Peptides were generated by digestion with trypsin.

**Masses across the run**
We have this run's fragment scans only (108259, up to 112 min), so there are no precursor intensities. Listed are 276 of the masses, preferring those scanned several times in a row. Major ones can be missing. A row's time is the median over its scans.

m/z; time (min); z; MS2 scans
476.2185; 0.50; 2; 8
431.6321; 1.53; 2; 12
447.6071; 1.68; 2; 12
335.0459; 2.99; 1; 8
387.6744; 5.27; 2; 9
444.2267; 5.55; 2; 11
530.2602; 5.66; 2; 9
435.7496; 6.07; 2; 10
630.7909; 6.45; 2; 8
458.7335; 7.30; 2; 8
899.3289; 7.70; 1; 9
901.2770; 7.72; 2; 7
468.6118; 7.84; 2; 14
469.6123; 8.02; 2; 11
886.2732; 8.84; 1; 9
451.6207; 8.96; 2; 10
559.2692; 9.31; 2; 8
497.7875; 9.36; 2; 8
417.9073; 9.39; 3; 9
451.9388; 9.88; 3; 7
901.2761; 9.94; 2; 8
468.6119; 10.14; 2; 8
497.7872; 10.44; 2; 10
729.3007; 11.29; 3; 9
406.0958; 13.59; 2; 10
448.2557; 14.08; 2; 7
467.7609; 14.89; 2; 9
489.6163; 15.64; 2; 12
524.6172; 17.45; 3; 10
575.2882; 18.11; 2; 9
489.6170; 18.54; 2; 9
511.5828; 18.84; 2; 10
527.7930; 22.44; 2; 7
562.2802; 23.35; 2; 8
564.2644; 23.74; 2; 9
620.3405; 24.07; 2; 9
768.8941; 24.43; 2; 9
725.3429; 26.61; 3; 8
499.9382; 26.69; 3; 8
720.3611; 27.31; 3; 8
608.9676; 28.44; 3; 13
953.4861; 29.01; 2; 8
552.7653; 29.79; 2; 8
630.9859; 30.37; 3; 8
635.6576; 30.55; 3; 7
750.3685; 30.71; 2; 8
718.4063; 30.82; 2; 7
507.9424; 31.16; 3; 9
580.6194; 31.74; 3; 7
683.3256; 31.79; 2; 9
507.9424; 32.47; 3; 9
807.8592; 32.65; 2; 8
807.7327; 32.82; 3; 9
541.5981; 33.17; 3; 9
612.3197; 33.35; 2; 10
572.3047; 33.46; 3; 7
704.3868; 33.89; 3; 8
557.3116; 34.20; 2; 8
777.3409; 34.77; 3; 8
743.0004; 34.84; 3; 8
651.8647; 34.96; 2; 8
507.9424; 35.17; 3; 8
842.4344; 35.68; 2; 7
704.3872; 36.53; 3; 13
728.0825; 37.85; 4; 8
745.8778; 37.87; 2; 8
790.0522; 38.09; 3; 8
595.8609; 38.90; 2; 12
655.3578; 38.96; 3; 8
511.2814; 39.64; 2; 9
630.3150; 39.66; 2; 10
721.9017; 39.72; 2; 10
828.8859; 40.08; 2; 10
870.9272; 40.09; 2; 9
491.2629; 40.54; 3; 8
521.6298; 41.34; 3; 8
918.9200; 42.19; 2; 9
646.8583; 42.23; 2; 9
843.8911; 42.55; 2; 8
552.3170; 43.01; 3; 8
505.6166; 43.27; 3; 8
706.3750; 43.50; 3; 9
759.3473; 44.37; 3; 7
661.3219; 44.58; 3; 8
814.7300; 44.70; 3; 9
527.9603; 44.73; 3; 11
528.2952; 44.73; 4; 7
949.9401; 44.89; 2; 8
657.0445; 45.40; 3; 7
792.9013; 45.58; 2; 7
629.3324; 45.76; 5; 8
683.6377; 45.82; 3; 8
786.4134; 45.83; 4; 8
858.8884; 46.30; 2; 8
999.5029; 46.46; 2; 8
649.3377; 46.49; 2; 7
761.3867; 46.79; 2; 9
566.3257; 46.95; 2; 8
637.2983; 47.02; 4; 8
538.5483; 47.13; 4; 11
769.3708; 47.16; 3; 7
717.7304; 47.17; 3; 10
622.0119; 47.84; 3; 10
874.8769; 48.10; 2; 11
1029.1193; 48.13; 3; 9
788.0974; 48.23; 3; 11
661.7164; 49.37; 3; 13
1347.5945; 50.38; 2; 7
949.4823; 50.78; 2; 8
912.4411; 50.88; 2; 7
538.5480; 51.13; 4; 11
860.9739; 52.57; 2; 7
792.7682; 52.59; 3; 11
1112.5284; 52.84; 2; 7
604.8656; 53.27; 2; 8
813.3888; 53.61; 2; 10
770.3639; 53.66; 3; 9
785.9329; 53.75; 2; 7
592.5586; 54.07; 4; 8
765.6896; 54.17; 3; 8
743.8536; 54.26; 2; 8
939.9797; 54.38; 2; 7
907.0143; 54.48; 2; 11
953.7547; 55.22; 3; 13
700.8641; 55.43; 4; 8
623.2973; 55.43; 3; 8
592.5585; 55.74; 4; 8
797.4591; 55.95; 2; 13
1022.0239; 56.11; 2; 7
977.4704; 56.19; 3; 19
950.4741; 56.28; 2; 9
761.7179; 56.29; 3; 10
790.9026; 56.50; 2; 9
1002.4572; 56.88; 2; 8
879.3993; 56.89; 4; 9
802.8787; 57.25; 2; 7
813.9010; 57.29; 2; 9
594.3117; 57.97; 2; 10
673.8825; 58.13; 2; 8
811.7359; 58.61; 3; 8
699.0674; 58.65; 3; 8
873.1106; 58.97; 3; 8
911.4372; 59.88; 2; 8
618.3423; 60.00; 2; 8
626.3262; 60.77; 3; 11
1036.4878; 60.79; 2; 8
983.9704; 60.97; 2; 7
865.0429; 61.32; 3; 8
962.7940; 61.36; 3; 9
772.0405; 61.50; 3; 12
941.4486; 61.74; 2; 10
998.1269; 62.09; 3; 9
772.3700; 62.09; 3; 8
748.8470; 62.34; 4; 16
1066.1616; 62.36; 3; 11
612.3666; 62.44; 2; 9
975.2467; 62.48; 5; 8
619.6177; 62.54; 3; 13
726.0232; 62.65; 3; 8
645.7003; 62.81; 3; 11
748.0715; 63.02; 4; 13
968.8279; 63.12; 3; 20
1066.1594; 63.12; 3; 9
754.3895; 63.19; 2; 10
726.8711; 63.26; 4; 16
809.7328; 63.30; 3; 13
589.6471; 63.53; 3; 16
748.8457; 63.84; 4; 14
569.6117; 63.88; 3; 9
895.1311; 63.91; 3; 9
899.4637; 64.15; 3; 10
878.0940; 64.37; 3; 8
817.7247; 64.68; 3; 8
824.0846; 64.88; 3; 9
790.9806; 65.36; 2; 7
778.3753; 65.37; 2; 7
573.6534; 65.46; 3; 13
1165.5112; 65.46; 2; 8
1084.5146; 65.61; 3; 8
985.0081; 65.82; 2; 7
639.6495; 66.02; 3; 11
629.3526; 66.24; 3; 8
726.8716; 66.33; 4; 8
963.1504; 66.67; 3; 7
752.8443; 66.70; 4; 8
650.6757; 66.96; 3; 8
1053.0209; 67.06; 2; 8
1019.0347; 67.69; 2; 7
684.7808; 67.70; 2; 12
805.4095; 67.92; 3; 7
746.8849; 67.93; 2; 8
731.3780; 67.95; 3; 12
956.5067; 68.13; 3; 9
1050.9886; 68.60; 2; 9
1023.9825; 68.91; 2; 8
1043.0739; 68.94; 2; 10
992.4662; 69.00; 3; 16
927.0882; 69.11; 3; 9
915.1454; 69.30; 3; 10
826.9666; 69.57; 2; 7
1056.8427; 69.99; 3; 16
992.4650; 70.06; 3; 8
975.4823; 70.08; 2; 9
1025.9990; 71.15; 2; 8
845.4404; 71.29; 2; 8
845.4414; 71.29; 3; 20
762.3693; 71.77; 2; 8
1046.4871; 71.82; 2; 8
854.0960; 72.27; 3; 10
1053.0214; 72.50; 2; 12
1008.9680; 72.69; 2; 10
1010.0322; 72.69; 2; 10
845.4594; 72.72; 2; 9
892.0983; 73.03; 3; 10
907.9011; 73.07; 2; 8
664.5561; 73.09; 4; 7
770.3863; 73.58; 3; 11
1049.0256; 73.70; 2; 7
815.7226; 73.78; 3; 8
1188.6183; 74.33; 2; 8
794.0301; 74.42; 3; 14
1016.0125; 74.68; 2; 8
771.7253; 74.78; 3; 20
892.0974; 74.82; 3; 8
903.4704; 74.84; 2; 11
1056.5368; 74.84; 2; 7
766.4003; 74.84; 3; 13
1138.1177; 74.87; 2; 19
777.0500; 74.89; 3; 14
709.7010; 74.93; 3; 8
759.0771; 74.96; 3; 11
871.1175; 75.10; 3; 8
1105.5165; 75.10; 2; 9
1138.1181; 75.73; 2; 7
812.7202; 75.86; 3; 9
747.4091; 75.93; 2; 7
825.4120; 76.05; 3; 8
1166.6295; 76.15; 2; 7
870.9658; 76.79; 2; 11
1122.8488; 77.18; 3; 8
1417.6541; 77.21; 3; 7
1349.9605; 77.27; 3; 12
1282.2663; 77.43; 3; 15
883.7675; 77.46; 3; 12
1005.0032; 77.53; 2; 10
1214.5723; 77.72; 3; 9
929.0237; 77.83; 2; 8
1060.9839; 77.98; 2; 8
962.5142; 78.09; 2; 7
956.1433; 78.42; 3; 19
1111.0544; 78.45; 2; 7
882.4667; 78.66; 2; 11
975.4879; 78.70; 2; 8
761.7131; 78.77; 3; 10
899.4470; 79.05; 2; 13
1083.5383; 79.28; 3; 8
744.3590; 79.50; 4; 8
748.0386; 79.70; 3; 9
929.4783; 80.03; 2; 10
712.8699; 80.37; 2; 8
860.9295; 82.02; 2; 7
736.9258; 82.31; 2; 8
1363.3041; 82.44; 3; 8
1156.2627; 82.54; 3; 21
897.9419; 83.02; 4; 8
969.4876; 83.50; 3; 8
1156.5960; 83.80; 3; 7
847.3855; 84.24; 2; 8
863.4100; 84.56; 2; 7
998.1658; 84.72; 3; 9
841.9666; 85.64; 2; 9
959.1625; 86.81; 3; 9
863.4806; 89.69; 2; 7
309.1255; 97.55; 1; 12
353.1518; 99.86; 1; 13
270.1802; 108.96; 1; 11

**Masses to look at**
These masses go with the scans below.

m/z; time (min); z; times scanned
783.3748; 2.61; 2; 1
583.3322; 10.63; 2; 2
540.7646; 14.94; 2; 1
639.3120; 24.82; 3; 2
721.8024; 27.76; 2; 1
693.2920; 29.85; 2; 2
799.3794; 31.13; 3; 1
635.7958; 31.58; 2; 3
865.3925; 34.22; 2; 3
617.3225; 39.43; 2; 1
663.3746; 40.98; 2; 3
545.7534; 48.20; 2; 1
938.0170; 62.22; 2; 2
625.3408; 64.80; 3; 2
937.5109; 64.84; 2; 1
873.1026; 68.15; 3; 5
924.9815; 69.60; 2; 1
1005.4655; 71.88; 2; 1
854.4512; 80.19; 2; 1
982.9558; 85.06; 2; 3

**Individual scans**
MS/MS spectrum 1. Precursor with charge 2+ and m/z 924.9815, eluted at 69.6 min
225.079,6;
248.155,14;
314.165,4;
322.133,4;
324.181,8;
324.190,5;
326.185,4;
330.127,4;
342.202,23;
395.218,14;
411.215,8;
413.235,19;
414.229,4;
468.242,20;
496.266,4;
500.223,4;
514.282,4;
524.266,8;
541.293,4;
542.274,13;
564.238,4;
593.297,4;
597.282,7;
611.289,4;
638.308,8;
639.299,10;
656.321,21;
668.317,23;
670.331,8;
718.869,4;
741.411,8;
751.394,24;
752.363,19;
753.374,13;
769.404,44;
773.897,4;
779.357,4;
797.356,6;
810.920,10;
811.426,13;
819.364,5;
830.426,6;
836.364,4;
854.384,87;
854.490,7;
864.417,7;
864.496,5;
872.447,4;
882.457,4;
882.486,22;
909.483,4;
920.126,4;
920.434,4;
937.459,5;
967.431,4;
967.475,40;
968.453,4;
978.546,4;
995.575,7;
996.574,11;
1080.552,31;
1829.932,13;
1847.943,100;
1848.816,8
Proposed peptide: EVLAENIILGEAEGYTK
Est. probability: 99%
Identified fragments:
- 854.384: y8
- 769.404: b7
- 967.475: y9
- 1080.552: y10
- 751.394: b7-H2O
- 342.202: b3
- 668.317: y6
- 882.486: b8
- 656.321: b6
- 468.242: y4
- 752.363: b7-NH3
- 413.235: b4
- 248.155: y2
- 811.426: y15(2+) M+1
- 542.274: b5
- 639.299: b6-NH3
- 810.920: y15(2+)
- 638.308: b6-H2O
- 524.266: b5-H2O
- 411.215: y3
- 741.411: a7
- 854.490: a8
- 995.575: b9
- 597.282: y5
- 797.356: y7
- 864.496: b8-H2O
- 324.190: b3-H2O
- 978.546: b9-NH3
- 718.869: y13(2+)
- 514.282: a5
- 836.364: y8-H2O
- 330.127: int(EAE)
- 779.357: y7-H2O

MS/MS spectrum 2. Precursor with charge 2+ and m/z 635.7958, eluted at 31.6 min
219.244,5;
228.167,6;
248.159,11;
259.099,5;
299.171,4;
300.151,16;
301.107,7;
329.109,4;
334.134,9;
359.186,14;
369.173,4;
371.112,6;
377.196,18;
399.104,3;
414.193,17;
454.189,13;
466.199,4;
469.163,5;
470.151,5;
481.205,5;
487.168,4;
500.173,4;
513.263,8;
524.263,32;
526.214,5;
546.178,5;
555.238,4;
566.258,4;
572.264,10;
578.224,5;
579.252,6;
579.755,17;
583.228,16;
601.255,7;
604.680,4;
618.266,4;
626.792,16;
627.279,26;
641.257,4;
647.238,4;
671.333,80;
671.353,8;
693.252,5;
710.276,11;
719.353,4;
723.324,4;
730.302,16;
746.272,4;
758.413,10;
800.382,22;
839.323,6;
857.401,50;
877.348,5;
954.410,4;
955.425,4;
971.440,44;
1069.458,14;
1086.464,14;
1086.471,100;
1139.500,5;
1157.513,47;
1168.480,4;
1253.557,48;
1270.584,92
Proposed peptide: IADNGEFFETK
Est. probability: 99%
Identified fragments:
- 1086.471: y9
- 1270.584: precursor
- 671.333: y5
- 857.401: y7
- 1157.513: y10
- 971.440: y8
- 524.263: y4
- 627.279: precursor-NH3(2+)
- 800.382: y6
- 377.196: y3
- 414.193: b4
- 730.302: b7-NH3
- 300.151: b3
- 583.228: b6-NH3
- 626.792: precursor-H2O(2+)
- 359.186: y3-H2O
- 1069.458: y9-NH3
- 454.189: b5-NH3
- 248.159: y2
- 334.134: int(GEF)
- 579.252: y10(2+)
- 1139.500: y10-H2O
- 877.348: b8-NH3
- 481.205: int(GEFF)
- 954.410: y8-NH3

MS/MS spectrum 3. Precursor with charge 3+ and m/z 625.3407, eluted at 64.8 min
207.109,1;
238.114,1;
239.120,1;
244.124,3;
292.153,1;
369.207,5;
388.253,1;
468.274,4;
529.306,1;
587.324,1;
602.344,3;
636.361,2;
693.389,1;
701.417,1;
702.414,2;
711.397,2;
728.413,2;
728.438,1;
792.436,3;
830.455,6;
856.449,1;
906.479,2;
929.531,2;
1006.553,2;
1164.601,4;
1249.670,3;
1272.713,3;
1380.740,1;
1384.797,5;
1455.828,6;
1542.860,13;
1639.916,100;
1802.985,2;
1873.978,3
Proposed peptide: AYPSALVDKVEVDVAGLK
Est. probability: 99%
Identified fragments:
- 1639.916: y16
- 1542.860: y15
- 1455.828: y14
- 830.455: y8
- 1384.797: y13
- 602.344: y6
- 728.413: y14(2+)
- 636.361: y12(2+)
- 929.531: y9
- 1802.985: y17
- 701.417: y7
- 529.306: y10(2+)
- 207.109: a2
- 388.253: y4

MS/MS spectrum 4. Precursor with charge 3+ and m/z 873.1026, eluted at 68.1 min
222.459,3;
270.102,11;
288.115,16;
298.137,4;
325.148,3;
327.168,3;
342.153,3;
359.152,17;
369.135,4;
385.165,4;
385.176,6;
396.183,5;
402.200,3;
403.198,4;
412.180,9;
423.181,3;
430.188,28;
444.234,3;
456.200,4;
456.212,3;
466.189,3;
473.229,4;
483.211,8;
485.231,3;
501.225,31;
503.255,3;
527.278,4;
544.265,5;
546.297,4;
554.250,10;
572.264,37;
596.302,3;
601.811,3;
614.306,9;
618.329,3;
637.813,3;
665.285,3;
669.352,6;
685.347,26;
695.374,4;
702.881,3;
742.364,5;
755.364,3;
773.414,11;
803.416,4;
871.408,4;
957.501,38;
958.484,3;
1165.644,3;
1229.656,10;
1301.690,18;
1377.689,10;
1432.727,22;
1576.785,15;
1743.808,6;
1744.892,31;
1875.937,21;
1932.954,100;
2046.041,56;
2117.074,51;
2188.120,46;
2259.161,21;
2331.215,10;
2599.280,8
Proposed peptide: unknown

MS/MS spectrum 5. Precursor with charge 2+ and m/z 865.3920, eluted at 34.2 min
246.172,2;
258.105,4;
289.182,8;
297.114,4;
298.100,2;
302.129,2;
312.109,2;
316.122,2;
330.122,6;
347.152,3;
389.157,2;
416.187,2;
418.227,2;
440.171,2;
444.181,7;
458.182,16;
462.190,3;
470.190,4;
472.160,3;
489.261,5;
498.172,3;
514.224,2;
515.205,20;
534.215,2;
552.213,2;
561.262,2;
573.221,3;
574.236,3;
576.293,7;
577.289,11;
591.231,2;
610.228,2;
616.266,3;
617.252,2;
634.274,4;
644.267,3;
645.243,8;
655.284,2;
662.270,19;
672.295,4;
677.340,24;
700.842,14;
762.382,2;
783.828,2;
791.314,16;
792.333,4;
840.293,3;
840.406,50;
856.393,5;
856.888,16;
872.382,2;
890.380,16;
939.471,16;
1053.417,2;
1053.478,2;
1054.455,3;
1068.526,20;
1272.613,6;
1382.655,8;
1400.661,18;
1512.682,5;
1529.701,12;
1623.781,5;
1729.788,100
Proposed peptide: AEEQGFEVYTSAEAAK
Est. probability: 99%
Identified fragments:
- 840.406: y8
- 677.340: y7
- 515.205: b5
- 1068.526: y10
- 662.270: b6
- 1400.661: y13
- 856.888: precursor-NH3(2+)
- 458.182: b4
- 890.380: b8
- 791.314: b7
- 939.471: y9
- 700.842: y13(2+)
- 1529.701: y14
- 1382.655: y13-H2O
- 645.243: b6-NH3
- 289.182: y3
- 576.293: y6
- 330.122: b3
- 1272.613: y12
- 489.261: y5
- 856.393: precursor-H2O(2+)
- 1512.682: y14-NH3
- 258.105: int(EQ)
- 634.274: a6
- 644.267: b6-H2O
- 498.172: b5-NH3
- 872.382: b8-H2O
- 418.227: y4
- 440.171: b4-H2O
- 302.129: a3

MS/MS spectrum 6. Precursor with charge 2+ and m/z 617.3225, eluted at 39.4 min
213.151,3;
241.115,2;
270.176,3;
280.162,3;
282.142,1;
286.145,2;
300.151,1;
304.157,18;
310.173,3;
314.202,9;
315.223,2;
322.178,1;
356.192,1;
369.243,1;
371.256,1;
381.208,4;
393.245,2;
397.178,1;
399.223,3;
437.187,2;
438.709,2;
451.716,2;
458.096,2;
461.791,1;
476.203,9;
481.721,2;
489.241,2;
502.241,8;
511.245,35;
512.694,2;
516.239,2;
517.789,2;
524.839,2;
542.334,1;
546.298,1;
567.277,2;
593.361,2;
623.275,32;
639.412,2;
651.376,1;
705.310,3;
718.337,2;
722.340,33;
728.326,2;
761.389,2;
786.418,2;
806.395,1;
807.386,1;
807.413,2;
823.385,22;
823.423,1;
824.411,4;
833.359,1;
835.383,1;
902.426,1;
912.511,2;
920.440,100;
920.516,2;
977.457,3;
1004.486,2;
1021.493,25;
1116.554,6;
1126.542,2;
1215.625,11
Proposed peptide: VITPTVFGDER
Est. probability: 99%
Identified fragments:
- 920.440: y8
- 511.245: y9(2+)
- 722.340: y6
- 623.275: y5
- 1021.493: y9
- 823.385: y7
- 304.157: y2
- 476.203: y4
- 314.202: b3
- 502.241: y9-H2O(2+)
- 1116.554: y10-H2O
- 705.310: y6-NH3
- 593.361: b6-H2O
- 451.716: y8-H2O(2+)
- 393.245: b4-H2O
- 286.145: y2-H2O
- 300.151: int(TPT)
- 902.426: y8-H2O
- 282.142: int(TPT-H2O)

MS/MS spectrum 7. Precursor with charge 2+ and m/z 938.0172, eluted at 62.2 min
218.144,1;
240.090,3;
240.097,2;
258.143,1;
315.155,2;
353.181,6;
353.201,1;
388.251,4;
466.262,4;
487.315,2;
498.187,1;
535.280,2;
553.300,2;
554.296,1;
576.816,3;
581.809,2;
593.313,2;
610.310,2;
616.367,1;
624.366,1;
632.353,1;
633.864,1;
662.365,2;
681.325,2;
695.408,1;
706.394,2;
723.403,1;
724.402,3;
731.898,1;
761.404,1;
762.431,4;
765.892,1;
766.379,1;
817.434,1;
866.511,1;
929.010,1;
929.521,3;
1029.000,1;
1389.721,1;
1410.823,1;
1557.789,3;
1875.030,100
Proposed peptide: AYPSALVDKVEVDVAGLK via the M+1 peak
Est. probability: 55%
Identified fragments:
- 388.251: y4
- 1557.789: b15
- 929.521: y9
- 487.315: y5
- 929.010: precursor-NH3(2+)

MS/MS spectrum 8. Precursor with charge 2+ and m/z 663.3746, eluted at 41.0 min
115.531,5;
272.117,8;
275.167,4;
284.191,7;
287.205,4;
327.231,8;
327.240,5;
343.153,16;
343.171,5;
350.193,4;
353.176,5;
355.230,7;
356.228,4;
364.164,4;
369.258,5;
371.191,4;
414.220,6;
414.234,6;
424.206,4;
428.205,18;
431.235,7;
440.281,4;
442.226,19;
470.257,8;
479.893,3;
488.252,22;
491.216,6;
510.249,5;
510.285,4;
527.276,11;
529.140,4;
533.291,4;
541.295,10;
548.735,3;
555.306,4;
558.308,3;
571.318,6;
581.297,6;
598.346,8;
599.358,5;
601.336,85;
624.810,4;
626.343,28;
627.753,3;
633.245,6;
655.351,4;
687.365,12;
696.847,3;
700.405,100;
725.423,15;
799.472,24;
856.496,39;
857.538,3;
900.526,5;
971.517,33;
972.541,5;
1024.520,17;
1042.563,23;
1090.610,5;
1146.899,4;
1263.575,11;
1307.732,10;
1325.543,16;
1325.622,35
Proposed peptide: ALVADGVVIGANAR
Est. probability: 99%
Identified fragments:
- 700.405: y7
- 601.336: y6
- 856.496: y9
- 971.517: y10
- 626.343: b7
- 799.472: y8
- 1042.563: y11
- 488.252: y5
- 725.423: b8
- 527.276: b6
- 470.257: b5
- 598.346: a7
- 284.191: b3
- 431.235: y4
- 355.230: b4
- 571.318: y12(2+)
- 343.171: y3-NH3
- 371.191: int(DGVV)

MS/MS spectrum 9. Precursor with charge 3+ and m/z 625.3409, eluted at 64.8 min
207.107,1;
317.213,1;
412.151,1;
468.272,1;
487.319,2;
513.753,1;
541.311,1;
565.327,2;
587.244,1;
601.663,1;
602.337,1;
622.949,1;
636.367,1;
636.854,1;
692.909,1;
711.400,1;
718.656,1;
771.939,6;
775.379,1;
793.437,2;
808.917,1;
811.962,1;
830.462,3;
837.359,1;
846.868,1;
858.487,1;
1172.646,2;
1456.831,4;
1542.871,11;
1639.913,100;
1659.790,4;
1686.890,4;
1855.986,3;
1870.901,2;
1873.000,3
Same precursor as scan 3 and at about the same time. The peaks in common include that scan's y8, y12(2+), y15 and y16.
Proposed peptide: AYPSALVDKVEVDVAGLK
Est. probability: 99%
Identified fragments:
- 1639.913: y16
- 1542.871: y15
- 771.939: y15(2+)
- 830.462: y8
- 1172.646: y11
- 487.319: y5
- 317.213: y3
- 601.663: y17(3+)
- 636.854: b12(2+)
- 692.909: y13(2+)
- 811.962: y16-NH3(2+)
- 636.367: y12(2+)

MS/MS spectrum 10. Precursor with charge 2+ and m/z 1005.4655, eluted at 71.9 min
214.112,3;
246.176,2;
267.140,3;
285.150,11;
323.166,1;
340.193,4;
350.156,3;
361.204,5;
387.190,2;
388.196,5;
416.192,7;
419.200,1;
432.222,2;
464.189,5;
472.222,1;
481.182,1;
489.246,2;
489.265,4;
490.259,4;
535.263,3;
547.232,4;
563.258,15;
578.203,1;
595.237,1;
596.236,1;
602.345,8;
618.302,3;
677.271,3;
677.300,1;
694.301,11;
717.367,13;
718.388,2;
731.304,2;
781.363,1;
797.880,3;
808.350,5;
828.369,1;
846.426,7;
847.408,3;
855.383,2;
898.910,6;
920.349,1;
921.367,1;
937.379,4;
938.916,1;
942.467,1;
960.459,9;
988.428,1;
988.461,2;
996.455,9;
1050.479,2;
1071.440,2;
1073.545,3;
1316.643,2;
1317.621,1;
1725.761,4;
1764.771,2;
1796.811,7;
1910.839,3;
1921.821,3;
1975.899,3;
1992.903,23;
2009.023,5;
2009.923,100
Proposed peptide: VNAMFMNELNEDLQDVK
Est. probability: 99%
Identified fragments:
- 2009.923: precursor
- 563.258: b5
- 717.367: y6
- 285.150: b3
- 694.301: b6
- 960.459: y8
- 996.455: precursor-H2O(2+)
- 602.345: y5
- 1796.811: y15
- 846.426: y7
- 416.192: b4
- 898.910: y15(2+)
- 361.204: y3
- 808.350: b7
- 1725.761: y14
- 489.265: y4
- 937.379: b8
- 1073.545: y9
- 1910.839: y16
- 267.140: b3-H2O
- 797.880: y13(2+)
- 677.271: b6-NH3
- 1764.771: b15
- 1050.479: b9
- 1316.643: y11
- 920.349: b8-NH3
- 472.222: y8-NH3(2+)
- 942.467: y8-H2O

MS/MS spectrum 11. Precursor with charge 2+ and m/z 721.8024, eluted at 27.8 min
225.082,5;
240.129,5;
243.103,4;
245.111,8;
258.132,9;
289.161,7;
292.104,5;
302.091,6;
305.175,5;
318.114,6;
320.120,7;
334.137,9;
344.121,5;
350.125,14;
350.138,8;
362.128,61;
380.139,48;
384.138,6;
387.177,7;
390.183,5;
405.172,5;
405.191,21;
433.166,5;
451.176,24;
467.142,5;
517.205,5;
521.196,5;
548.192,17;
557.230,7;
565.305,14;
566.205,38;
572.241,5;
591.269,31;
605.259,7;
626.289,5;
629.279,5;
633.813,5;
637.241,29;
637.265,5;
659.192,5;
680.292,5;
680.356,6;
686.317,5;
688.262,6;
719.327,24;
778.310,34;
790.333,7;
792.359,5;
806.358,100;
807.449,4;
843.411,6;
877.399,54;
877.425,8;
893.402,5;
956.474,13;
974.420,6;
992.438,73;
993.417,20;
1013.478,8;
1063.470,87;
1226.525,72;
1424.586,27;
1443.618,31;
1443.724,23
Proposed peptide: DTYADASEWE[Carbamidomethyl]AK
Est. probability: 35%
Other contenders: DTYADASE[Carbamidomethyl]WEAK (confidence 35%)
The peaks do not settle the modification site.
Identified fragments for the leading candidate:
- 806.358: y6
- 1063.470: y9
- 992.438: y8
- 1226.525: y10
- 362.128: b3-H2O
- 877.399: y7
- 380.139: b3
- 566.205: b5
- 637.241: b6
- 451.176: b4
- 719.327: y5
- 548.192: b5-H2O
- 387.177: y3-NH3
- 605.259: y10-NH3(2+)
- 974.420: y8-H2O
- 433.166: b4-H2O

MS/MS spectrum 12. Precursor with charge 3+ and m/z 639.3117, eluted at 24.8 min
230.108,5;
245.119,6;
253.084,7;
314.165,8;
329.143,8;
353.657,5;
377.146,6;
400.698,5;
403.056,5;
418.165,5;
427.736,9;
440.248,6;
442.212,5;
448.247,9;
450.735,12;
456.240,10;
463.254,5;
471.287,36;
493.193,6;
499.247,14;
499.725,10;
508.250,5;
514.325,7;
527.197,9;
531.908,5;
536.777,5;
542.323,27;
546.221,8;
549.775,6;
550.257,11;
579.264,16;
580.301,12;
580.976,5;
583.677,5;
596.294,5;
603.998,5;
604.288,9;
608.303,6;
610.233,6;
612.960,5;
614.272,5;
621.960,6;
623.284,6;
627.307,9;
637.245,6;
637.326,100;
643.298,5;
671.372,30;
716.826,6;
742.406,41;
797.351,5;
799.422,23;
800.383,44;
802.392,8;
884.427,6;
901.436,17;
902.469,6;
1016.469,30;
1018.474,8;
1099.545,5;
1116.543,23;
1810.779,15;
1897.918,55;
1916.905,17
Proposed peptide: KSAAIAEAGTDTYGNTFAK
Est. probability: 99%
Identified fragments:
- 637.326: y6
- 800.383: y7
- 742.406: b8
- 471.287: b5
- 671.372: b7
- 1016.469: y9
- 542.323: b6
- 1116.543: b12
- 799.422: b9
- 901.436: y8
- 579.264: y11-NH3(2+)
- 499.247: b11-H2O(2+)
- 450.735: b10(2+)
- 580.301: y5
- 550.257: b12-NH3(2+)
- 499.725: y9-H2O(2+)
- 448.247: y4-H2O
- 329.143: int(AEAG)
- 314.165: int(IAE)
- 514.325: a6
- 549.775: b12-H2O(2+)
- 716.826: b15-H2O(2+)
- 623.284: y12(2+)
- 614.272: y12-H2O(2+)
- 400.698: y7(2+)
- 508.250: b11(2+)
- 442.212: y8-H2O(2+)

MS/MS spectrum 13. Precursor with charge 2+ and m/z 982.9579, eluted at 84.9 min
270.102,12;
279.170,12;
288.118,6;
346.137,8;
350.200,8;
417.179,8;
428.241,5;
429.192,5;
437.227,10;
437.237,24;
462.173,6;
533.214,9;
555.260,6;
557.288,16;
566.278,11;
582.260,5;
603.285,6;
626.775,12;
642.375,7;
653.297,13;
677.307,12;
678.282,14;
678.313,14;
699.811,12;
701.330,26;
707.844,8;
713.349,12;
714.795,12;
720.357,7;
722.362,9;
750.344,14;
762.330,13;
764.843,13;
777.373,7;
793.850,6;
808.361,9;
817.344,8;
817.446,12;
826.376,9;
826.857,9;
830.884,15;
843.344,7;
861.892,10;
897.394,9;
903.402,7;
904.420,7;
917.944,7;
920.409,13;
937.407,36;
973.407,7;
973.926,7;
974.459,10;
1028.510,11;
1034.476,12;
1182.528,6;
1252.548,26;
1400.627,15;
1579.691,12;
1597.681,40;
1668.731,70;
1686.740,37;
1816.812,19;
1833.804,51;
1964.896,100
Proposed peptide: ELADKYGC[Carbamidomethyl]PFAFESAFI
Est. probability: 99%
Identified fragments:
- 1964.896: precursor
- 1668.731: b15-H2O
- 1833.804: b16
- 1597.681: b14-H2O
- 1686.740: b15
- 937.407: b8
- 1252.548: b11
- 437.237: y4
- 1816.812: b16-NH3
- 557.288: b5
- 764.843: b13(2+)
- 713.349: y6
- 626.775: b11(2+)
- 279.170: y2
- 1034.476: b9
- 1028.510: y9
- 566.278: y5
- 861.892: y15(2+)
- 974.459: precursor-NH3(2+)
- 826.376: y14(2+)
- 808.361: b14(2+)
- 777.373: b7
- 720.357: b6
- 288.118: int(ESA)
- 429.192: b4
- 582.260: b10-H2O(2+)

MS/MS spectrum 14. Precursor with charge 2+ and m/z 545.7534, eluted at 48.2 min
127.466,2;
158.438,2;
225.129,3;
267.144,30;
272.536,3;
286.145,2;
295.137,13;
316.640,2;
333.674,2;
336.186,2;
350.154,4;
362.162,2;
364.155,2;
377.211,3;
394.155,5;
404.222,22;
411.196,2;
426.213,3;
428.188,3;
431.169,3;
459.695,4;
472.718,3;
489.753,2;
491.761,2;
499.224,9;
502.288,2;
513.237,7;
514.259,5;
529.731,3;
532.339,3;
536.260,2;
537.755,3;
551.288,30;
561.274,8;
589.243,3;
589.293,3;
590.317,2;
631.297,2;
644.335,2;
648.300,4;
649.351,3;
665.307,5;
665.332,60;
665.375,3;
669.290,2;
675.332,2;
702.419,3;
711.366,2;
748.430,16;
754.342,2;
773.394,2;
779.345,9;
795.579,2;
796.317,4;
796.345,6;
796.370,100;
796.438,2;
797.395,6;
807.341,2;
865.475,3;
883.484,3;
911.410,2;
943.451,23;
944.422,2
Proposed peptide: FFMNFTQR
Est. probability: 95%
Identified fragments:
- 796.370: y6
- 665.332: y5
- 551.288: y4
- 267.144: y4-H2O(2+)
- 404.222: y3
- 779.345: y6-NH3
- 648.300: y5-NH3

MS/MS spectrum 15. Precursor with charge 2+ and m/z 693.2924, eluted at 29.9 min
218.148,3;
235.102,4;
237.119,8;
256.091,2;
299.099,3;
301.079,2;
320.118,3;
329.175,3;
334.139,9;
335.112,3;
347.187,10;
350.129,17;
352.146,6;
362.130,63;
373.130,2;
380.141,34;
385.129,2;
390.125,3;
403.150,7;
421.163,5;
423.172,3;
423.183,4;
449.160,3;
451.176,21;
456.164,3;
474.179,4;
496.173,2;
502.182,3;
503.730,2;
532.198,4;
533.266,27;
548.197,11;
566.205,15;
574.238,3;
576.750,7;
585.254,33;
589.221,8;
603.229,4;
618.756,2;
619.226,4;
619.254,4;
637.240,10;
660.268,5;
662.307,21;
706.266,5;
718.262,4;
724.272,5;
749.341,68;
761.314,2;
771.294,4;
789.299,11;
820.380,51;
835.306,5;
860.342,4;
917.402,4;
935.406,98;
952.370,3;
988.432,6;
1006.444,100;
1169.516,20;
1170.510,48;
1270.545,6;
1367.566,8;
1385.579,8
Proposed peptide: DTYADASEWEAK
Est. probability: 99%
Identified fragments:
- 1006.444: y9
- 935.406: y8
- 749.341: y6
- 362.130: b3-H2O
- 820.380: y7
- 380.141: b3
- 585.254: y10(2+)
- 533.266: y4
- 662.307: y5
- 451.176: b4
- 1169.516: y10
- 350.129: int(YAD)
- 566.205: b5
- 548.197: b5-H2O
- 637.240: b6
- 347.187: y3
- 1385.579: precursor
- 576.750: y10-NH3(2+)
- 352.146: a3
- 988.432: y9-H2O
- 1270.545: y11
- 835.306: b8-H2O
- 724.272: b7
- 706.266: b7-H2O
- 917.402: y8-H2O
- 619.226: b6-H2O
- 423.183: a4
- 532.198: int(SEWE)
- 218.148: y2
- 329.175: y3-H2O
- 503.730: y9(2+)

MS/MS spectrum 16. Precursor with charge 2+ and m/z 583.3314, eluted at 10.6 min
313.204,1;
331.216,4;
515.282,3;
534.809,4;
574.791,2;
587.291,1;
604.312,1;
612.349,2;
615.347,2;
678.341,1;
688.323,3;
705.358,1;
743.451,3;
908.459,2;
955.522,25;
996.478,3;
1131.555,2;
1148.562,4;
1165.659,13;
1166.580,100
Proposed peptide: PLPDKLQQAR
Est. probability: 80%
Identified fragments:
- 955.522: y8
- 534.809: y9(2+)
- 743.451: y6
- 615.347: y5

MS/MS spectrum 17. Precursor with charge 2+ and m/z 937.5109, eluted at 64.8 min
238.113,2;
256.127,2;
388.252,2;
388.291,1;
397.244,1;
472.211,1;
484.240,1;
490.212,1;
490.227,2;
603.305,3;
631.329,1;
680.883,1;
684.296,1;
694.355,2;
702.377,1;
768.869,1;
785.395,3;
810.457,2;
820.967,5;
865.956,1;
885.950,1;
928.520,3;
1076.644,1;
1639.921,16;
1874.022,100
Proposed peptide: AYPSALVDKVEVDVAGLK
Est. probability: 90%
Identified fragments:
- 1874.022: precursor
- 1639.921: y16
- 603.305: b6
- 694.355: b13(2+)
- 388.252: y4
- 490.227: b5
- 702.377: b7
- 472.211: b5-H2O

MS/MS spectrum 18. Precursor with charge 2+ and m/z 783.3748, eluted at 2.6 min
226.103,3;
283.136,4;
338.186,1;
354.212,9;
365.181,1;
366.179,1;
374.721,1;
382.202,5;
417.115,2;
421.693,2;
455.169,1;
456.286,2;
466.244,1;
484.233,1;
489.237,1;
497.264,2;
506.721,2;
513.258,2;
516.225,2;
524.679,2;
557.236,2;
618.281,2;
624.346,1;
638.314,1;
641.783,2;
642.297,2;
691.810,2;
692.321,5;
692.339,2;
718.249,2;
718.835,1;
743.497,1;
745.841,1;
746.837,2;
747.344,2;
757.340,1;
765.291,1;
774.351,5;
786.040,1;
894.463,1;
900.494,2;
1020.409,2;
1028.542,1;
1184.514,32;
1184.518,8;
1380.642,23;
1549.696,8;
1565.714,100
Proposed peptide: GQPVPGTEKDC[Carbamidomethyl]YSK
Est. probability: 90%
Identified fragments:
- 1565.714: precursor
- 1380.642: y12
- 354.212: a4
- 1184.518: y10
- 382.202: b4
- 774.351: precursor-H2O(2+)
- 283.136: b3
- 557.236: y4
- 642.297: y11(2+)
- 506.721: y8-H2O(2+)
- 745.841: y13-H2O(2+)
- 365.181: b4-NH3
- 894.463: b9

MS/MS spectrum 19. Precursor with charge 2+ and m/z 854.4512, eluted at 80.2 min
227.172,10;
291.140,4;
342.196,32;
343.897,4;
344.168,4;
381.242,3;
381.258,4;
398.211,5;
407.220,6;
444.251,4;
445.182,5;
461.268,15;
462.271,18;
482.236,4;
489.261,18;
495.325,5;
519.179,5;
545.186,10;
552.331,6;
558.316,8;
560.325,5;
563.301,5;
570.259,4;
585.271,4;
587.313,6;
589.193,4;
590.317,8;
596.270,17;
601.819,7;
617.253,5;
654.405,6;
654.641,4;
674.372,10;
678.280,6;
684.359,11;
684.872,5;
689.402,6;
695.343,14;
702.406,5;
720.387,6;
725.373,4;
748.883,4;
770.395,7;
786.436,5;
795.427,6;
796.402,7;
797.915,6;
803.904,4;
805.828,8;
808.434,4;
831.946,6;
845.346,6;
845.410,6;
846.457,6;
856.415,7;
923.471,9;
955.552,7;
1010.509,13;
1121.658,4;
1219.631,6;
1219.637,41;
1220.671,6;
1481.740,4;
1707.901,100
Proposed peptide: LIDFPLSNLVNSGYR
Est. probability: 99%
Identified fragments:
- 1707.901: precursor
- 1219.637: y11
- 342.196: b3
- 489.261: b4
- 596.270: y5
- 695.343: y6
- 227.172: b2
- 601.819: y11-NH3(2+)
- 797.915: y14(2+)
- 786.436: b7
- 808.434: y7
- 482.236: y4
- 1481.740: y13

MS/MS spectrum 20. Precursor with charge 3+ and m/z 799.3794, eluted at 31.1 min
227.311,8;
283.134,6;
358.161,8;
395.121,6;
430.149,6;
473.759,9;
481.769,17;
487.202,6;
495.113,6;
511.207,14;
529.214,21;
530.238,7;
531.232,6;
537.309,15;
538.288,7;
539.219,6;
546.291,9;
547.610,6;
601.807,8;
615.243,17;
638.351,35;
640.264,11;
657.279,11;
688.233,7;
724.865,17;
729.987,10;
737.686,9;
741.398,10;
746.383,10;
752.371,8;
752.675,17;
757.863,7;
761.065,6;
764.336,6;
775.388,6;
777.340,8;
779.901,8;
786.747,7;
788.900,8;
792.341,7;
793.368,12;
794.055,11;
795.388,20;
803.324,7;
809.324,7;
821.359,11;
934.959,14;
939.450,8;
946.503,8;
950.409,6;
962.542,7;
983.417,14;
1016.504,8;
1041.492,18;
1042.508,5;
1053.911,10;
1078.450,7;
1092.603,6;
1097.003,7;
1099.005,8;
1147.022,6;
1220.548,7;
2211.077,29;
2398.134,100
Proposed peptide: ANEDVQYQEVEEPQVTPGHVK
Est. probability: 99%
Identified fragments:
- 638.351: y6
- 2211.077: y19
- 529.214: b5
- 1041.492: y18(2+)
- 481.769: y9(2+)
- 724.865: y13(2+)
- 537.309: y5
- 511.207: b5-H2O
- 793.368: precursor-H2O(3+)
- 657.279: b6
- 640.264: b6-NH3
- 737.686: y19(3+)
- 546.291: y10(2+)
- 779.901: y14-H2O(2+)
- 601.807: y11-H2O(2+)
- 788.900: y14(2+)
- 962.542: y9
- 803.324: b7-NH3
- 1097.003: y19-H2O(2+)
- 430.149: b4
- 487.202: int(EVEE)

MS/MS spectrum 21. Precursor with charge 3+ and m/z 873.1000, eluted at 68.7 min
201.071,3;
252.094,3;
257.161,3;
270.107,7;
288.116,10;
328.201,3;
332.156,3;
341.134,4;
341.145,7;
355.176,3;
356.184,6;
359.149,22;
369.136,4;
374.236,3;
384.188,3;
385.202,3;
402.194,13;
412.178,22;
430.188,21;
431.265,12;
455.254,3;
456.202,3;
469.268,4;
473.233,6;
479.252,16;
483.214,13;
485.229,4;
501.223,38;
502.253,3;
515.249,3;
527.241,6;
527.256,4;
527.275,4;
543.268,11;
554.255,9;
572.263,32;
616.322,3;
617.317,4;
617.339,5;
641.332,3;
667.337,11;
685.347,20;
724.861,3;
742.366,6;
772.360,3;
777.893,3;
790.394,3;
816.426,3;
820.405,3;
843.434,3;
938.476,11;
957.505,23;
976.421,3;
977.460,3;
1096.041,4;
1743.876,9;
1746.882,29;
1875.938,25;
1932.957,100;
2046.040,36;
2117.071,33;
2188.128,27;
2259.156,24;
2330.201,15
Proposed peptide: unidentified

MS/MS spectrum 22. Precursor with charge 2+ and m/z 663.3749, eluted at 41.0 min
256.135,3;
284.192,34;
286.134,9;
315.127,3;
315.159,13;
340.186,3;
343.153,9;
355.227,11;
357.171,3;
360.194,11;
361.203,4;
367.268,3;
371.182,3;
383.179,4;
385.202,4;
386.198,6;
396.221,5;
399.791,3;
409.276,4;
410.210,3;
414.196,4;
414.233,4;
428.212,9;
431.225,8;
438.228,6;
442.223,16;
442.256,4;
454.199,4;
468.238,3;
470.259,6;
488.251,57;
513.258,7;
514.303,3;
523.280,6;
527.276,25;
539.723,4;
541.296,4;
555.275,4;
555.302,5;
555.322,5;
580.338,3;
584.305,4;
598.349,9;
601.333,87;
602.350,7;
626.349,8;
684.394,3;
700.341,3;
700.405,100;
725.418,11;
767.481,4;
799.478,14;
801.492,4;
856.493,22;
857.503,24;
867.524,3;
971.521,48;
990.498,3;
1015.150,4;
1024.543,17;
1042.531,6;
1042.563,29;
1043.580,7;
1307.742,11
Same precursor as scan 8 and at about the same time. The peaks in common include scan 8's y4, y5, y6, y7, y8, y9, y10 and y11.
Proposed peptide: ALVADGVVIGANAR
Est. probability: 99%
Identified fragments:
- 700.405: y7
- 601.333: y6
- 488.251: y5
- 971.521: y10
- 284.192: b3
- 1042.563: y11
- 527.276: b6
- 857.503: y9 M+1
- 856.493: y9
- 1024.543: y11-H2O
- 799.478: y8
- 355.227: b4
- 360.194: y3
- 725.418: b8
- 598.349: a7
- 626.349: b7
- 431.225: y4
- 470.259: b5
- 584.305: y6-NH3

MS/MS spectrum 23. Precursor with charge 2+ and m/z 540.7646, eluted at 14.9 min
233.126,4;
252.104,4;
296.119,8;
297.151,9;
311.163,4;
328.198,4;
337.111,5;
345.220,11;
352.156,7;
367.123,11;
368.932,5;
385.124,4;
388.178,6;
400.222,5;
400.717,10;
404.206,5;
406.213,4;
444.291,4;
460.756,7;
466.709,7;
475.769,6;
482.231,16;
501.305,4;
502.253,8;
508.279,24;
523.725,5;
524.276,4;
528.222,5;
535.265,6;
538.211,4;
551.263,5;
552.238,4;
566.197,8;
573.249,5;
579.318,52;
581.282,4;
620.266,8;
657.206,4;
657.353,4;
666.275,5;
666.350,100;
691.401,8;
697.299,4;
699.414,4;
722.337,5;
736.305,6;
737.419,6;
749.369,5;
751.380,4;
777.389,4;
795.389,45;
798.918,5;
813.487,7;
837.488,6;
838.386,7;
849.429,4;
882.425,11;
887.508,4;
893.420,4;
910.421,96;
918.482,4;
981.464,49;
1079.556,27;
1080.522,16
Proposed peptide: VADESAYIGR
Est. probability: 99%
Identified fragments:
- 666.350: y6
- 910.421: y8
- 579.318: y5
- 981.464: y9
- 795.389: y7
- 508.279: y4
- 482.231: y9-H2O(2+)
- 1080.522: precursor
- 345.220: y3
- 736.305: b7
- 573.249: b6
- 328.198: y3-NH3
- 777.389: y7-H2O

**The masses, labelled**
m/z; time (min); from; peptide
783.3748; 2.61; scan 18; GQPVPGTEKDC[Carbamidomethyl]YSK
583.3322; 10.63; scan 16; PLPDKLQQAR (uncertain)
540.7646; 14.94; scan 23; VADESAYIGR
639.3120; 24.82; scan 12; KSAAIAEAGTDTYGNTFAK
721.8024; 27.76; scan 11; DTYADASEWE[Carbamidomethyl]AK (only a guess)
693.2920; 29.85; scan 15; DTYADASEWEAK
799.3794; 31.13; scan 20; ANEDVQYQEVEEPQVTPGHVK
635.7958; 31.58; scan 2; IADNGEFFETK
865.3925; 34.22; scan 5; AEEQGFEVYTSAEAAK
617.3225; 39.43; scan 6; VITPTVFGDER
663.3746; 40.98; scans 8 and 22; ALVADGVVIGANAR
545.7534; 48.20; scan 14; FFMNFTQR
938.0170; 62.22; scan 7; AYPSALVDKVEVDVAGLK via the M+1 peak (uncertain)
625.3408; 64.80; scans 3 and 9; AYPSALVDKVEVDVAGLK
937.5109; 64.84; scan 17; AYPSALVDKVEVDVAGLK
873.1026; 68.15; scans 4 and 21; unassigned
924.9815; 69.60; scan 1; EVLAENIILGEAEGYTK
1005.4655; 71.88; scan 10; VNAMFMNELNEDLQDVK
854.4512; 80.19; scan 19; LIDFPLSNLVNSGYR
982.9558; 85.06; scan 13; ELADKYGC[Carbamidomethyl]PFAFESAFI